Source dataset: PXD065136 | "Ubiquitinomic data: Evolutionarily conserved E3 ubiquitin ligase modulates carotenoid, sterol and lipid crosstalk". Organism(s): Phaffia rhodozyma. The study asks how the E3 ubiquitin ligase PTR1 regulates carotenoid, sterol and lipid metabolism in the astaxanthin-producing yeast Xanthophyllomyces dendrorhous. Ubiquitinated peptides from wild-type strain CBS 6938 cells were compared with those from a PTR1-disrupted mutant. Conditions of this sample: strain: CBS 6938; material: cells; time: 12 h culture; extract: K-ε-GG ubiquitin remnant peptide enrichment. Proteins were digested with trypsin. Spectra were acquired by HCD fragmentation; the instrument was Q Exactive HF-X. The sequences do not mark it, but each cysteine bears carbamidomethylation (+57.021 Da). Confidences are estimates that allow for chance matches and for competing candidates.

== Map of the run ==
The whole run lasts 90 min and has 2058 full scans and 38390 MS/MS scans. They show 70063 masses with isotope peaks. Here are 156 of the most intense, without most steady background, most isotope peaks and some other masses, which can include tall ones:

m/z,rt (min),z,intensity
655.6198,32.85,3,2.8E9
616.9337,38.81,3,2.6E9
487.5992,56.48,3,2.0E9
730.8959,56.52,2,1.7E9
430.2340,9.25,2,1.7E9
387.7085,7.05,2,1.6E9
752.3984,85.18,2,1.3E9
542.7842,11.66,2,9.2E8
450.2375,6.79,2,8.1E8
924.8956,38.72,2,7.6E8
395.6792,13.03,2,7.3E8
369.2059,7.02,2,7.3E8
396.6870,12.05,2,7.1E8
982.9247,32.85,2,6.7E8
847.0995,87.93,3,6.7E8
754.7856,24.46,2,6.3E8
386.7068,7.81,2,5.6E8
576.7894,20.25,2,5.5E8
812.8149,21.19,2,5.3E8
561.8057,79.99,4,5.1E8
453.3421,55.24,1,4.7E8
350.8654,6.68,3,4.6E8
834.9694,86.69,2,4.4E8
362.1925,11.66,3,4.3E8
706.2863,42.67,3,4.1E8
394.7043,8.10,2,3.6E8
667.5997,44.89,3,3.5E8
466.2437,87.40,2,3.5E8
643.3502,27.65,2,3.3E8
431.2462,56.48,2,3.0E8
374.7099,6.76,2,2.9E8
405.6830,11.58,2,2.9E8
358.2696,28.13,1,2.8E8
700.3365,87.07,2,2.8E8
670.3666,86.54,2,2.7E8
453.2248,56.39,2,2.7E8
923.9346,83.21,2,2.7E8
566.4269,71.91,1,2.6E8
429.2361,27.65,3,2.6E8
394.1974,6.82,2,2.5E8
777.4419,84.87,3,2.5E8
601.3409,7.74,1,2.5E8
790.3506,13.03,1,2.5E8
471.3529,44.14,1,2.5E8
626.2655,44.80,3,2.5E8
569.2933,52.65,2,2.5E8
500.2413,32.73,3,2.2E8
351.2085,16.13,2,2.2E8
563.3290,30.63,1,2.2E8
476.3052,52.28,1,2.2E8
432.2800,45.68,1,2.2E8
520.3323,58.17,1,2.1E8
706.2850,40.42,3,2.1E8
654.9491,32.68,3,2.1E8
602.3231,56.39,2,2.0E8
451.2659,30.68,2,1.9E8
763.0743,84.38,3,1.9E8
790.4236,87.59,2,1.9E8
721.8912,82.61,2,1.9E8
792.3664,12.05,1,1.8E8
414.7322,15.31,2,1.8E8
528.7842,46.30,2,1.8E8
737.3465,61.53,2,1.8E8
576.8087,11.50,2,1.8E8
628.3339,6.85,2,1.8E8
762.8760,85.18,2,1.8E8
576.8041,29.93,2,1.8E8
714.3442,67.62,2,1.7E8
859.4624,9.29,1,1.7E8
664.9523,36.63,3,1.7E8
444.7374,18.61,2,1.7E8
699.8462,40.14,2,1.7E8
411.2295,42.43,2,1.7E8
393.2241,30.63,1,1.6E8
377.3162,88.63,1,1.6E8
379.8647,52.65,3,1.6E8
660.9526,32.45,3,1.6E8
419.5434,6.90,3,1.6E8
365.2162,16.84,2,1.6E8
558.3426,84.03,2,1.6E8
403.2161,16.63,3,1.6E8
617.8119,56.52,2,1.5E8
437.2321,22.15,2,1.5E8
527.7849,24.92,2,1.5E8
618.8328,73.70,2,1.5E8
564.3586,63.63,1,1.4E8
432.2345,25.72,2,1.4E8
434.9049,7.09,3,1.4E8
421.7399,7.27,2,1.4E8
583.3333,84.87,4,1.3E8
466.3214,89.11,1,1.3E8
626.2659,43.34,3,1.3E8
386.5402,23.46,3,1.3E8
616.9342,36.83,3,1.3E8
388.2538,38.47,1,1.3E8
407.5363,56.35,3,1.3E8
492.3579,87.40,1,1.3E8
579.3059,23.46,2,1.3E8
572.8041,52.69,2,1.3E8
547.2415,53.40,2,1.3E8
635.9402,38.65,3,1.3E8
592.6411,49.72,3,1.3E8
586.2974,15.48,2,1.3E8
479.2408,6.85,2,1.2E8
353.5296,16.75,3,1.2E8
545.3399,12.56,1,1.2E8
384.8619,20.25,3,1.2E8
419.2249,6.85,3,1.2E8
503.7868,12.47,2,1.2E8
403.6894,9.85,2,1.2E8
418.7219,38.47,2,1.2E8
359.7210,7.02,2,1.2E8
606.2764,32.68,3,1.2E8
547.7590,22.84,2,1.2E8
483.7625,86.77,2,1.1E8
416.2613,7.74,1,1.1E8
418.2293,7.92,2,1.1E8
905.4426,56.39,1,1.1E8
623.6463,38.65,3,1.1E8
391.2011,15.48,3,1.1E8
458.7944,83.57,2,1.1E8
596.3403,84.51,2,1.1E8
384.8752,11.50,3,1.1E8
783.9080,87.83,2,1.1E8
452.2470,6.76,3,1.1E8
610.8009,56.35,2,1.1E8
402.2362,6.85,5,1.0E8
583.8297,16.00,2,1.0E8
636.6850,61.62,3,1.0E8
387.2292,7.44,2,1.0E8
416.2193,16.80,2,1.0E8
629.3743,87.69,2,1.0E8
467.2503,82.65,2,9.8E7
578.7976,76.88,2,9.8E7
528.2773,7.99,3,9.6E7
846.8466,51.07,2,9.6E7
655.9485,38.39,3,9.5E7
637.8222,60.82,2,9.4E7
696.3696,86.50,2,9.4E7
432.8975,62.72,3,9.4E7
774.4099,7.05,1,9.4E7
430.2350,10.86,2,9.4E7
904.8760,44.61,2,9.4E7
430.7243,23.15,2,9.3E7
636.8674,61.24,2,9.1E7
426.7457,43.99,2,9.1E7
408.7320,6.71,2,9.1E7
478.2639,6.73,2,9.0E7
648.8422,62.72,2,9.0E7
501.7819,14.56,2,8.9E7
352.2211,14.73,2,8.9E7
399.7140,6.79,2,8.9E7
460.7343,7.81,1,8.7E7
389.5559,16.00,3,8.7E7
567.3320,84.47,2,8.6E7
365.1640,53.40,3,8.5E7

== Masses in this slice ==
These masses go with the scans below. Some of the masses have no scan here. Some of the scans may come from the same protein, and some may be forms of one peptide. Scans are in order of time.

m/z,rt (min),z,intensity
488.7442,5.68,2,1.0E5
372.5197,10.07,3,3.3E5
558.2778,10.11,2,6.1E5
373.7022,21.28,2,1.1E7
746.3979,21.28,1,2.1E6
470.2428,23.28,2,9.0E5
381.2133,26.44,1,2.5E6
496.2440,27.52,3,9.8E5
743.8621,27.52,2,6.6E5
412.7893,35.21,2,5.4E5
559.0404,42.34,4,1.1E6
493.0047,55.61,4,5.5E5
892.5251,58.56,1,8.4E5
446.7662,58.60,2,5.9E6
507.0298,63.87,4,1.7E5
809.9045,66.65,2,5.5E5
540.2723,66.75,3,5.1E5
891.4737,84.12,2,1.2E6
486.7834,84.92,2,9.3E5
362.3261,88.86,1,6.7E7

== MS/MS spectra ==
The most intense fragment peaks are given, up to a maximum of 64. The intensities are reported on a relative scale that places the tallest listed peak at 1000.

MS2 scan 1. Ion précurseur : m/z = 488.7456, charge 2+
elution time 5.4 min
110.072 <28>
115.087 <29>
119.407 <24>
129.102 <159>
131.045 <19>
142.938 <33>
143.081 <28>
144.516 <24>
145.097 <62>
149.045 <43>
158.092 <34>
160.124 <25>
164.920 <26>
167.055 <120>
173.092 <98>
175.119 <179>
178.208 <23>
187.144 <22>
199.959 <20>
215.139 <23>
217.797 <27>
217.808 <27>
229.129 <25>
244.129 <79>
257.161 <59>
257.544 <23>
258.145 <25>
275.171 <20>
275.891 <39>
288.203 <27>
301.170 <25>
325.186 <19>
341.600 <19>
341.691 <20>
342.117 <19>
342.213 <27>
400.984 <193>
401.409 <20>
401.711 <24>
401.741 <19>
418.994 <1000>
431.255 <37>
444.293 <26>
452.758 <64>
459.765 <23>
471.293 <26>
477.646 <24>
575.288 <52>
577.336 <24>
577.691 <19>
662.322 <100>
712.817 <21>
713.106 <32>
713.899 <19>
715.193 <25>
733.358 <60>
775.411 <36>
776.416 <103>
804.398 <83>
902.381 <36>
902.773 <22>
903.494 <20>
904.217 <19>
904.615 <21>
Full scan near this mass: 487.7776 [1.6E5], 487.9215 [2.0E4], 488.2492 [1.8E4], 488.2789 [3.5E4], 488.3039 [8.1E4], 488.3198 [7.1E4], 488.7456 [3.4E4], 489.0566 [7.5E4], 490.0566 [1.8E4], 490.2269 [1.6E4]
Ions assigned:
175.119  y1
575.288  y6
662.322  y7
733.358  y8
804.398  y9
173.092  b2
244.129  b3
158.092  y1-NH3
229.129  y2-NH3
145.097  a2
Putative peptide: TAAASSGNAAR - confident

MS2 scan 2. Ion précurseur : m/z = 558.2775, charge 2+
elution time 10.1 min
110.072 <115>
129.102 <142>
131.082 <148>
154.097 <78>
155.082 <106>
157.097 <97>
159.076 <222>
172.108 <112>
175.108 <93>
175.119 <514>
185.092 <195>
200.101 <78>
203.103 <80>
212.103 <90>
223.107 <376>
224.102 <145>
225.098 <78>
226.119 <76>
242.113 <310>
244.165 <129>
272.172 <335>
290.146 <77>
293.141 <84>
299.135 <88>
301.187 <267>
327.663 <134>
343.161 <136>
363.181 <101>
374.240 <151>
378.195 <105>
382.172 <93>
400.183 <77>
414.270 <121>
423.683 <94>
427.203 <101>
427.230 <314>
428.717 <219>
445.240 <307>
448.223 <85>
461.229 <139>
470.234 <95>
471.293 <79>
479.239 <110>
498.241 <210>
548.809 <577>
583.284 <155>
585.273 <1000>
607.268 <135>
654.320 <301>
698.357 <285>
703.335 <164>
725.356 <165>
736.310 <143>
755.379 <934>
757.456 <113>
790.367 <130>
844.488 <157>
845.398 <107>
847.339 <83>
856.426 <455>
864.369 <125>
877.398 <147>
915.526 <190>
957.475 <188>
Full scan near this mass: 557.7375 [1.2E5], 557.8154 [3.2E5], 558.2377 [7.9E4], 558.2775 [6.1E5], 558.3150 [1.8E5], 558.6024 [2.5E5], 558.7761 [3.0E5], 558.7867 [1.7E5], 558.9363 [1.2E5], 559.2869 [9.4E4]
Ions assigned:
175.119  y1
290.146  y2
427.203  y3
498.241  y4
585.273  y5
293.141  y5++
698.357  y6
755.379  y7
378.195  y7++
856.426  y8
428.717  y8++
957.475  y9
479.239  y9++
159.076  b2
470.234  y9-H2O++
242.113  b3-H2O
343.161  b4-H2O
400.183  b5-H2O
131.082  a2
175.108  TT-CO internal
185.092  TT-H2O internal
203.103  TT internal
110.072  imm. H
Putative peptide: GTTTGISAHDR - confident

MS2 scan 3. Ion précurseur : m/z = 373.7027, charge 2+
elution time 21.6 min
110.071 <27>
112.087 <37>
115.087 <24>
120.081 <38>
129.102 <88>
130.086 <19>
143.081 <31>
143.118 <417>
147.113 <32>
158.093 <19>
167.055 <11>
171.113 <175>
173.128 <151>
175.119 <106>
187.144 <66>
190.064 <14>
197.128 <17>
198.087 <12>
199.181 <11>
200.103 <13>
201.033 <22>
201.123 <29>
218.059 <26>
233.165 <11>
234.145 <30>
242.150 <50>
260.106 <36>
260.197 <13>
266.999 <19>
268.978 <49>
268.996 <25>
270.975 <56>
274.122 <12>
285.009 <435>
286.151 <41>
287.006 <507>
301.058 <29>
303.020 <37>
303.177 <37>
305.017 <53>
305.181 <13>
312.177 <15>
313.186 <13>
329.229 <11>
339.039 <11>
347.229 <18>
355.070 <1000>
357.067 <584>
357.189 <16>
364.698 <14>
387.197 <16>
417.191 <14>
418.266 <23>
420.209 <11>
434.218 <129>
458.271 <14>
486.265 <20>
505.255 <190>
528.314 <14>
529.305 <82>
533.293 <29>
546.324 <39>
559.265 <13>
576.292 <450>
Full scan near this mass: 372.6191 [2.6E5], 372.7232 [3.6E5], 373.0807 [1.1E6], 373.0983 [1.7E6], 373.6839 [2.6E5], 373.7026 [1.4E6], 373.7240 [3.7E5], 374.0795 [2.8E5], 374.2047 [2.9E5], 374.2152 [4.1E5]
Ions assigned:
175.119  y1
303.177  y2
434.218  y3
505.255  y4
576.292  y5
171.113  b2
242.150  b3
313.186  b4
158.093  y1-NH3
286.151  y2-NH3
417.191  y3-NH3
559.265  y5-NH3
143.118  a2
364.698  precursor-H2O++
274.122  AAM internal
112.087  imm. R-NH3
Putative peptide: GLAAMQR - confident

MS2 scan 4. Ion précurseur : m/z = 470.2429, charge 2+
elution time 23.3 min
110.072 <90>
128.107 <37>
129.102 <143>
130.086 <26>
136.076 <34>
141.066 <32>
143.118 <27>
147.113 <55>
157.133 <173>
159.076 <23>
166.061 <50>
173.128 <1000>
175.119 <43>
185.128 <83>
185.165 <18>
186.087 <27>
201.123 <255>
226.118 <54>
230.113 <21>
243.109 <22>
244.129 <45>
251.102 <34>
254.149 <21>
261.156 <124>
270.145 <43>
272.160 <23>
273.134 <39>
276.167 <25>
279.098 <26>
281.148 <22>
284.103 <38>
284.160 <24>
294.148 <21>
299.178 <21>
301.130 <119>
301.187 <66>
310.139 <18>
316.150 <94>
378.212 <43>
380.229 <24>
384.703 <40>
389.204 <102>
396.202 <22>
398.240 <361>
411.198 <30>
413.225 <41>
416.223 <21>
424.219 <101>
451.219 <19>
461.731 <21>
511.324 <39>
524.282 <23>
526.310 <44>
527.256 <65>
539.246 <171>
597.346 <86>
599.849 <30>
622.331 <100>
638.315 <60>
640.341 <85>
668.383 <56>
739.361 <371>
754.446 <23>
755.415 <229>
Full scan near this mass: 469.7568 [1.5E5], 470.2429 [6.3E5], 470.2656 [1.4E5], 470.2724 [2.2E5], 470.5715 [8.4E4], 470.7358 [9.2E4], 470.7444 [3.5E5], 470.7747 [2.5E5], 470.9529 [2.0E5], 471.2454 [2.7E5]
Ions assigned:
147.113  y1
261.156  y2
424.219  y3
539.246  y4
638.315  y5
739.361  y6
201.123  b2
129.102  y1-H2O
130.086  y1-NH3
244.129  y2-NH3
284.160  b3-H2O
173.128  a2
461.731  precursor-NH3++
251.102  DY-CO internal
279.098  DY internal
316.150  TVD internal
136.076  imm. Y
Putative peptide: TVTVDYNK - confident

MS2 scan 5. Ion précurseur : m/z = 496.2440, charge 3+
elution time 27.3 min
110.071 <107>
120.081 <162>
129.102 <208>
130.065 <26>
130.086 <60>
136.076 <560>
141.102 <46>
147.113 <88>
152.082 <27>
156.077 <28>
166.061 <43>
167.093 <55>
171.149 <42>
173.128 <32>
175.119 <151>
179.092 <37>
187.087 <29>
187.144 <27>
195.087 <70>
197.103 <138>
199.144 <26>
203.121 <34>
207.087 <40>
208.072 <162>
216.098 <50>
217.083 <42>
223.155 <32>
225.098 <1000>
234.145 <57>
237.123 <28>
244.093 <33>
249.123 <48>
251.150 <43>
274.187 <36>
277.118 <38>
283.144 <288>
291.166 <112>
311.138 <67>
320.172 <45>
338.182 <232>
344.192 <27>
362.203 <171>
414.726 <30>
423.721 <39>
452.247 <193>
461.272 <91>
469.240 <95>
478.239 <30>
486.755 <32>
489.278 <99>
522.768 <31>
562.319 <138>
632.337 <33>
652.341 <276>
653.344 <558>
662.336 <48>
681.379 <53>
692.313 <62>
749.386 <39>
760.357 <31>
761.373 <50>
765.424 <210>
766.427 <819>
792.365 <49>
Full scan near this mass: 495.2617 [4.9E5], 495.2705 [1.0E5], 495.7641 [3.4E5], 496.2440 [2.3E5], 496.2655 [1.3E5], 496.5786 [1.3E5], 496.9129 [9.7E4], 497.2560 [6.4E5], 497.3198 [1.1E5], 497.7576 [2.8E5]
Ions assigned:
147.113  y1
234.145  y2
291.166  y3
362.203  y4
461.272  y5
562.319  y6
662.336  y11++
311.138  b2
129.102  y1-H2O
130.086  y1-NH3
344.192  y4-H2O
283.144  a2
216.098  AGS internal
120.081  imm. F
136.076  imm. Y
Putative peptide: YFEDQK(+114.04)TVAGSK - confident
Likely co-fragmented peptide: SHLYSLNR/2 at m/z 495.26, with y1 175.119, b2 225.098, b3 338.182, y4 489.278, y5 652.341, y6 765.424

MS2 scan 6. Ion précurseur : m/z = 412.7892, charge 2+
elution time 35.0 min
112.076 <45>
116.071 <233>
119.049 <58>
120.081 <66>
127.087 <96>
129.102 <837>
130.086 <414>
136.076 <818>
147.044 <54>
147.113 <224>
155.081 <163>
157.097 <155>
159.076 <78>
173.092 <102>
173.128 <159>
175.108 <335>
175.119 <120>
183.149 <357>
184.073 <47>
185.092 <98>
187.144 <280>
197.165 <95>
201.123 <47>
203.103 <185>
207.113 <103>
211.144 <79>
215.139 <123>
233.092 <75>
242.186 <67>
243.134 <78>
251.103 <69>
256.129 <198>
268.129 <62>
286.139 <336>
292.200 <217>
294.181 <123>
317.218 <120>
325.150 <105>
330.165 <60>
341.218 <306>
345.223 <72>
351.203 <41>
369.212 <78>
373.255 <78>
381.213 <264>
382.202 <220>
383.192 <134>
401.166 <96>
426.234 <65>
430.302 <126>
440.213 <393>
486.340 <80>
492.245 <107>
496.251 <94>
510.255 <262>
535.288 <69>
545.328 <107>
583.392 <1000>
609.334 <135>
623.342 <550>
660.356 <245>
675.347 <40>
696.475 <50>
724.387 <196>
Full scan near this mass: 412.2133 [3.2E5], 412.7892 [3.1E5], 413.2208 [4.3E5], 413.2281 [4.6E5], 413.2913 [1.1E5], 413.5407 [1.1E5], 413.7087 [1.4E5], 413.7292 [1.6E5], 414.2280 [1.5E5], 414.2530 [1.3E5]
Ions assigned:
175.119  y1
373.255  y3
486.340  y4
583.392  y5
292.200  y5++
696.475  y6
242.186  b2
317.218  b6-NH3++
Putative peptide: KIPLVVR - probable
Likely co-fragmented peptide: TTLESFK/2 at m/z 413.22, with y1 147.113, b2 203.103, y2 294.181, y3 381.213, y4 510.255, y5 623.342, y6 724.387

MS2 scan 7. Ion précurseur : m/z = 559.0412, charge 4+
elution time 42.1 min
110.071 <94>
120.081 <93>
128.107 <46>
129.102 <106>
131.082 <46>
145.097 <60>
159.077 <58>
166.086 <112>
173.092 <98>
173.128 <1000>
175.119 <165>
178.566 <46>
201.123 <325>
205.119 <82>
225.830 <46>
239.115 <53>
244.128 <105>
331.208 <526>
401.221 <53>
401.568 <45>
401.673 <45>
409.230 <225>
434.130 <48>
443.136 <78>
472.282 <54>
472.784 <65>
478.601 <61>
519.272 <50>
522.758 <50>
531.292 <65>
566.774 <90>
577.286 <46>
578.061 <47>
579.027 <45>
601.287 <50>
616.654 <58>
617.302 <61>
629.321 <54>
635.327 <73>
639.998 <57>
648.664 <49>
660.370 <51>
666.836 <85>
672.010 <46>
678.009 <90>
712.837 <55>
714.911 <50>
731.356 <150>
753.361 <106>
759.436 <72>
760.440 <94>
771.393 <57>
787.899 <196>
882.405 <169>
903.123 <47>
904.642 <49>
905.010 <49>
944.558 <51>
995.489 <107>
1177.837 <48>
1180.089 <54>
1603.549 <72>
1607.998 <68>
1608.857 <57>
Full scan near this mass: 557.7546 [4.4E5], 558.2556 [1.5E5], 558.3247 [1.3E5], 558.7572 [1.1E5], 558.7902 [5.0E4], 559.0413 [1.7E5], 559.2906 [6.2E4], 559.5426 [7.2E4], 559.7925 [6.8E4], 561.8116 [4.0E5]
Ions assigned:
175.119  y1
409.230  y3
205.119  y3++
753.361  y6
882.405  y7
995.489  y8
566.774  y9++
617.302  y10++
666.836  y11++
731.356  y12++
787.899  y13++
635.327  y15+++
678.009  y17+++
201.123  b2
173.128  a2
239.115  TH internal
110.071  imm. H
Putative peptide: TVAGSK(+114.04)LEVTHIESQEPHR via the M+1 peak - confident

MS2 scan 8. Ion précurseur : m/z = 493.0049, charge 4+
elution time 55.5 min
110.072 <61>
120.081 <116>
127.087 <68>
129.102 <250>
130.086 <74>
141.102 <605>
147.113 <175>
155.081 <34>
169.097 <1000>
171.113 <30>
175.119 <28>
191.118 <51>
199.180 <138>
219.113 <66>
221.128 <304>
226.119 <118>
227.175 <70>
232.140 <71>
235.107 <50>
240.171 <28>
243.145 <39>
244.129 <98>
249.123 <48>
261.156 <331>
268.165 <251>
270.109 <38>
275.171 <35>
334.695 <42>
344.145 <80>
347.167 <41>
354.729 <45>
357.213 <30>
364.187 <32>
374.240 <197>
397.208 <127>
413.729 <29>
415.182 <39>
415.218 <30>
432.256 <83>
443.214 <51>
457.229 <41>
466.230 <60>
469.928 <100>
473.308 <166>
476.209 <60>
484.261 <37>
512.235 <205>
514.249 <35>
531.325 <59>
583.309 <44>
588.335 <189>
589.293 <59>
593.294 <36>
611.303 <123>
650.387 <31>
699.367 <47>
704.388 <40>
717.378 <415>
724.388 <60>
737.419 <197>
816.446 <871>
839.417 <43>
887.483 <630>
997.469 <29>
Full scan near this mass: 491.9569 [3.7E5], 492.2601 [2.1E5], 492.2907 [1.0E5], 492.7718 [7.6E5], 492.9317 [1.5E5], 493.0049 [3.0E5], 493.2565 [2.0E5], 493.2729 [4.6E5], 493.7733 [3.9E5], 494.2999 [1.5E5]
Ions assigned:
175.119  y1
432.256  y4
531.325  y5
334.695  y6++
413.729  y8++
704.388  y12++
469.928  y12+++
155.081  b2
270.109  b3
127.087  a2
110.072  imm. H
120.081  imm. F
Putative peptide: GPDFGSPK(+114.04)ELGTHVSVAR via the M+1 peak - probable

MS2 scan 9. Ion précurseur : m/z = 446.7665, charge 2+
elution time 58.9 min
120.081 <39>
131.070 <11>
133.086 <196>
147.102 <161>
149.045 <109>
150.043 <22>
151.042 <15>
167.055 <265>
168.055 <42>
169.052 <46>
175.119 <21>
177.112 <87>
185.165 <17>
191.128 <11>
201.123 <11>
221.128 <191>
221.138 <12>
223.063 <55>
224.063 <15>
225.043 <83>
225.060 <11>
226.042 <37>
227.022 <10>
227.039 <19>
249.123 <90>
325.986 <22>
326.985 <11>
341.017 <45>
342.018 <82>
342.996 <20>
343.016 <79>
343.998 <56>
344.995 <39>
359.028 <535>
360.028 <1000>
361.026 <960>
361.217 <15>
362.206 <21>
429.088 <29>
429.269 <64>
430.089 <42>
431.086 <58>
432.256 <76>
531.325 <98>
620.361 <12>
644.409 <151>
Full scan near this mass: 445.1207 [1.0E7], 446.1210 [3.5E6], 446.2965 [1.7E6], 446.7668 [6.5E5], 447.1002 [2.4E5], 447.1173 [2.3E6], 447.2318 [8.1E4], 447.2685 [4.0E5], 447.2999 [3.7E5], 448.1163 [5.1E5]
Ions assigned:
175.119  y1
361.217  y3
432.256  y4
531.325  y5
644.409  y6
249.123  b2
362.206  b3
221.128  a2
120.081  imm. F
Putative peptide: TFLVAVSR - probable

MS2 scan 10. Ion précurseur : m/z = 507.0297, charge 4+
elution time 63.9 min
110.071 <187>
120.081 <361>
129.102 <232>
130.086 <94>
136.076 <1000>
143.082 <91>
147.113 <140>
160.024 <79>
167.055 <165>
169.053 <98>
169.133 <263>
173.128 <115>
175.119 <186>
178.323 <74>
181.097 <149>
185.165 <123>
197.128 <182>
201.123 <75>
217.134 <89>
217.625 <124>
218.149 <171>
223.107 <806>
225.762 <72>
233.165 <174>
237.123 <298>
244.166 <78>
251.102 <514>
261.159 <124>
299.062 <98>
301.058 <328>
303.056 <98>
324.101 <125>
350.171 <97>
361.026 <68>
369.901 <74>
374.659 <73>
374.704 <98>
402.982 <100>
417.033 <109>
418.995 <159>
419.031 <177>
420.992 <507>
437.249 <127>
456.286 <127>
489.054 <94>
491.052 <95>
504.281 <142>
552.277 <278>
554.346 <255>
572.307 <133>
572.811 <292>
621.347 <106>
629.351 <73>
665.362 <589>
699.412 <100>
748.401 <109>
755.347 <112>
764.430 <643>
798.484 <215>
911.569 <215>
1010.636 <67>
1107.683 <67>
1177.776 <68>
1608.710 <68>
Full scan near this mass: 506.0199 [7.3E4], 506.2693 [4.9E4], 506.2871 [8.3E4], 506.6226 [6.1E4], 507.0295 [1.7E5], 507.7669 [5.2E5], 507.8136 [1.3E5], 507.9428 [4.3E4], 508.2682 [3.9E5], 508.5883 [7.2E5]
Ions assigned:
147.113  y1
218.149  y2
699.412  y6
798.484  y7
911.569  y8
456.286  y8++
1010.636  y9
1107.683  y10
554.346  y10++
369.901  y10+++
621.347  y17+++
324.101  b2
374.659  b6++
129.102  y1-H2O
130.086  y1-NH3
201.123  y2-NH3
110.071  imm. H
136.076  imm. Y
Putative peptide: YCISHSAVPVIVVRPEAK - confident
Likely co-fragmented peptide: SYVLDVYR/2 at m/z 507.77, with y1 175.119, b2 251.102, b3 350.171, y3 437.249, y4 552.277, y5 665.362, y6 764.430

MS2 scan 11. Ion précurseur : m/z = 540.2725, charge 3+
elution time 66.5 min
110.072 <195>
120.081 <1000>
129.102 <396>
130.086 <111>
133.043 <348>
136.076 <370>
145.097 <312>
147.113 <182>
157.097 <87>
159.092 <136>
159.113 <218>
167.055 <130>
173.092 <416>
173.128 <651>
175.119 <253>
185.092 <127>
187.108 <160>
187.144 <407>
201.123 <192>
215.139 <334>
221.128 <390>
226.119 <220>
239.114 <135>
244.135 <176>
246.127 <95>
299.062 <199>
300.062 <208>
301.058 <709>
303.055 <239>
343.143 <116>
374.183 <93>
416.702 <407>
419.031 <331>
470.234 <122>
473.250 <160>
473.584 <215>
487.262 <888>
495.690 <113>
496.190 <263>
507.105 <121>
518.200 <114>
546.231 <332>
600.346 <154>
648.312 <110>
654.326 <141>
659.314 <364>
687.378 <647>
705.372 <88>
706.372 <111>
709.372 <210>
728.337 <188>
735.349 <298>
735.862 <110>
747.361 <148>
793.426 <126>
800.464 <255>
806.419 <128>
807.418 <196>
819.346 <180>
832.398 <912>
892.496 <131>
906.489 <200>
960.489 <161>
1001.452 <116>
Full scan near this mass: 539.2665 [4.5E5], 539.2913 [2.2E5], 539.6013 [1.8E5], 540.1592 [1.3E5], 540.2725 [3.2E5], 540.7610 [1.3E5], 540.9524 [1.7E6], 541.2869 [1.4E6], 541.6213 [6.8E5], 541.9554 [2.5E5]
Ions assigned:
175.119  y1
487.262  y4
244.135  y4++
600.346  y5
687.378  y6
800.464  y7
960.489  y8
239.114  b2
546.231  b5
659.314  b6
819.346  b7
470.234  y4-NH3
1001.452  b9-H2O
110.072  imm. H
133.043  imm. C(cam)
136.076  imm. Y
Putative peptide: HTSGYICISLPQSR - confident

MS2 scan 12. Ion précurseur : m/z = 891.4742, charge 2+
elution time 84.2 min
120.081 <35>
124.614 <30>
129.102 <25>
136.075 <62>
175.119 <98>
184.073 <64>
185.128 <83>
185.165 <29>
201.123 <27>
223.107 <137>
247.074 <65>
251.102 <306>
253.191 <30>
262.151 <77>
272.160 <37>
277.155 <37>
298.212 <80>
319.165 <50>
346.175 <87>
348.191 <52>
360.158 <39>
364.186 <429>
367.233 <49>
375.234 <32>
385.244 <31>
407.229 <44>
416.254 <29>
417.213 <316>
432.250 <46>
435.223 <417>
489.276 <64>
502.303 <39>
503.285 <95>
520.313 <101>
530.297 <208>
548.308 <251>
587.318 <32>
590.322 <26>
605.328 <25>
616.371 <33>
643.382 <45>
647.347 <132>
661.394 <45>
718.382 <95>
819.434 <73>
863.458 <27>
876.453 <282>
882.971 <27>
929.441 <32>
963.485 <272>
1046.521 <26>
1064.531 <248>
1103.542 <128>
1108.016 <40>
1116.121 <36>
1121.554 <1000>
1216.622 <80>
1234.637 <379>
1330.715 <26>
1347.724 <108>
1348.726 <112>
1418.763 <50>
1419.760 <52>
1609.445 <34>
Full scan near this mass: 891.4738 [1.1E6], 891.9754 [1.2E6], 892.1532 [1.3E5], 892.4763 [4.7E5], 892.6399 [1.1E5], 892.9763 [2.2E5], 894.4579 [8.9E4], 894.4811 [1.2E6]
Ions assigned:
175.119  y1
262.151  y2
375.234  y3
489.276  y4
590.322  y5
647.347  y6
718.382  y7
819.434  y8
876.453  y9
963.485  y10
1064.531  y11
1121.554  y12
1234.637  y13
1347.724  y14
1418.763  y15
251.102  b2
364.186  b3
435.223  b4
548.308  b5
661.394  b6
1046.521  y11-H2O
1103.542  y12-H2O
1216.622  y13-H2O
346.175  b3-H2O
417.213  b4-H2O
530.297  b5-H2O
643.382  b6-H2O
223.107  a2
407.229  a4
520.313  a5
185.128  LA internal
201.123  LS internal
272.160  LGT internal
277.155  YL internal
298.212  LAL internal
348.191  YLA internal
385.244  LLGT internal
136.075  imm. Y
1348.726  y14 isotope
1419.760  y15 isotope
Putative peptide: SYLALLGTSGTAGTNLSR - confident

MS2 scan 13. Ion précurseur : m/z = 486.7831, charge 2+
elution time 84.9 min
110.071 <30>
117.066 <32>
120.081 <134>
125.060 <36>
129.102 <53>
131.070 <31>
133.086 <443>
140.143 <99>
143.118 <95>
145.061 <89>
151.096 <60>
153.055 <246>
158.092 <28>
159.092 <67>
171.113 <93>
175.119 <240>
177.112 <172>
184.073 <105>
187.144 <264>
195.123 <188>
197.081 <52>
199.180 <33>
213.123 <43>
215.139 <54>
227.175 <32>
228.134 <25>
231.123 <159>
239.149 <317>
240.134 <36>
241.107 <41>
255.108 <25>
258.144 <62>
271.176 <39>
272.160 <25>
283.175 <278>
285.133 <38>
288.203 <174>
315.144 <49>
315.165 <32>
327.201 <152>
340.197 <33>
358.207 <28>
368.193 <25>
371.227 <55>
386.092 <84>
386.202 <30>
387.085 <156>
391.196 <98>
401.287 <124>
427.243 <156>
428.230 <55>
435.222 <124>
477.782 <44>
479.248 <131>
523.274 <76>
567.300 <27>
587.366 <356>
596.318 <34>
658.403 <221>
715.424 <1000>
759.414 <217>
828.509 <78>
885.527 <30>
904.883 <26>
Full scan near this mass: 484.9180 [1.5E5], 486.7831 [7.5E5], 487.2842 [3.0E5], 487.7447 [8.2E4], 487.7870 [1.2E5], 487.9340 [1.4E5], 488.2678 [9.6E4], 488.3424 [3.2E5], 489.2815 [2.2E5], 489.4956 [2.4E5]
Ions assigned:
175.119  y1
288.203  y2
401.287  y3
587.366  y4
658.403  y5
715.424  y6
828.509  y7
885.527  y8
145.061  b2
258.144  b3
315.165  b4
386.202  b5
158.092  y1-NH3
271.176  y2-NH3
240.134  b3-H2O
368.193  b5-H2O
117.066  a2
358.207  a5
477.782  precursor-H2O++
228.134  GLG internal
315.144  GAW internal
428.230  LGAW internal
159.092  imm. W
Putative peptide: SGLGAWLIR - confident

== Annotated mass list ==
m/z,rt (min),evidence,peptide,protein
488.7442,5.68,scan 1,TAAASSGNAAR,Gtp-binding protein ypt5 (A0A0F7SVW1)
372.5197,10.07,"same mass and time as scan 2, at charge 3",GTTTGISAHDR,"3,4-dihydroxy-2-butanone 4-phosphate synthase (A0A0F7SWT6)"
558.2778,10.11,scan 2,GTTTGISAHDR,"3,4-dihydroxy-2-butanone 4-phosphate synthase (A0A0F7SWT6)"
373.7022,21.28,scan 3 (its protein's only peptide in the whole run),GLAAMQR,Nadh dehydrogenase subunit 1 (A0A0F7SIU3) (rests on one peptide)
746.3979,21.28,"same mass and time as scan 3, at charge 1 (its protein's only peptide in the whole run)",GLAAMQR,Nadh dehydrogenase subunit 1 (A0A0F7SIU3) (rests on one peptide)
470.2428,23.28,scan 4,TVTVDYNK,"3,4-dihydroxy-2-butanone 4-phosphate synthase (A0A0F7SWT6)"
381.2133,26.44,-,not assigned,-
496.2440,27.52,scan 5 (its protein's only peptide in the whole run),YFEDQK(+114.04)TVAGSK,Sugar transporter (A0A0F7SJ42) (rests on one peptide)
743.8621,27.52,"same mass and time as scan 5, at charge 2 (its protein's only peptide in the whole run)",YFEDQK(+114.04)TVAGSK,Sugar transporter (A0A0F7SJ42) (rests on one peptide)
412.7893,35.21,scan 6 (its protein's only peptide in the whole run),KIPLVVR,"DNA-directed RNA polymerases I, II, and III subunit RPABC2 (A0A0F7SII9) (rests on one peptide)"
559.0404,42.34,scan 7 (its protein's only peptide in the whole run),TVAGSK(+114.04)LEVTHIESQEPHR via the M+1 peak,Sugar transporter (A0A0F7SJ42) (rests on one peptide)
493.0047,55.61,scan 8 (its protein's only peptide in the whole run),GPDFGSPK(+114.04)ELGTHVSVAR via the M+1 peak,Predicted membrane protein (A0A0F7SR01) (rests on one peptide)
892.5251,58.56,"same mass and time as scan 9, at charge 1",TFLVAVSR,UspA (A0A0F7SSK8)
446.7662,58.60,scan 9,TFLVAVSR,UspA (A0A0F7SSK8)
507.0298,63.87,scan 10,YCISHSAVPVIVVRPEAK,UspA (A0A0F7SSK8)
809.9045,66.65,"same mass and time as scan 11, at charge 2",HTSGYICISLPQSR,"3,4-dihydroxy-2-butanone 4-phosphate synthase (A0A0F7SWT6)"
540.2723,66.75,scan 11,HTSGYICISLPQSR,"3,4-dihydroxy-2-butanone 4-phosphate synthase (A0A0F7SWT6)"
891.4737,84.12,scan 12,SYLALLGTSGTAGTNLSR,UspA (A0A0F7SSK8)
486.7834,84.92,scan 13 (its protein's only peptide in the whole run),SGLGAWLIR,NYN domain-containing protein (G9JJW0) (rests on one peptide)
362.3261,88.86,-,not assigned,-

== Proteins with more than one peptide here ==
- Scans 2, 4 and 11: 3 peptides of 3,4-dihydroxy-2-butanone 4-phosphate synthase (A0A0F7SWT6, Phaffia rhodozyma). These scans cover residues 56-69 and 91-109 of its 213 residues.
- Scans 5 and 7: 2 peptides of Sugar transporter (A0A0F7SJ42, Phaffia rhodozyma). These scans cover residues 96-120 of its 626 residues.
- Scans 9, 10 and 12: 3 peptides of UspA (A0A0F7SSK8, Phaffia rhodozyma). These scans cover residues 130-137, 260-277 and 293-310 of its 318 residues.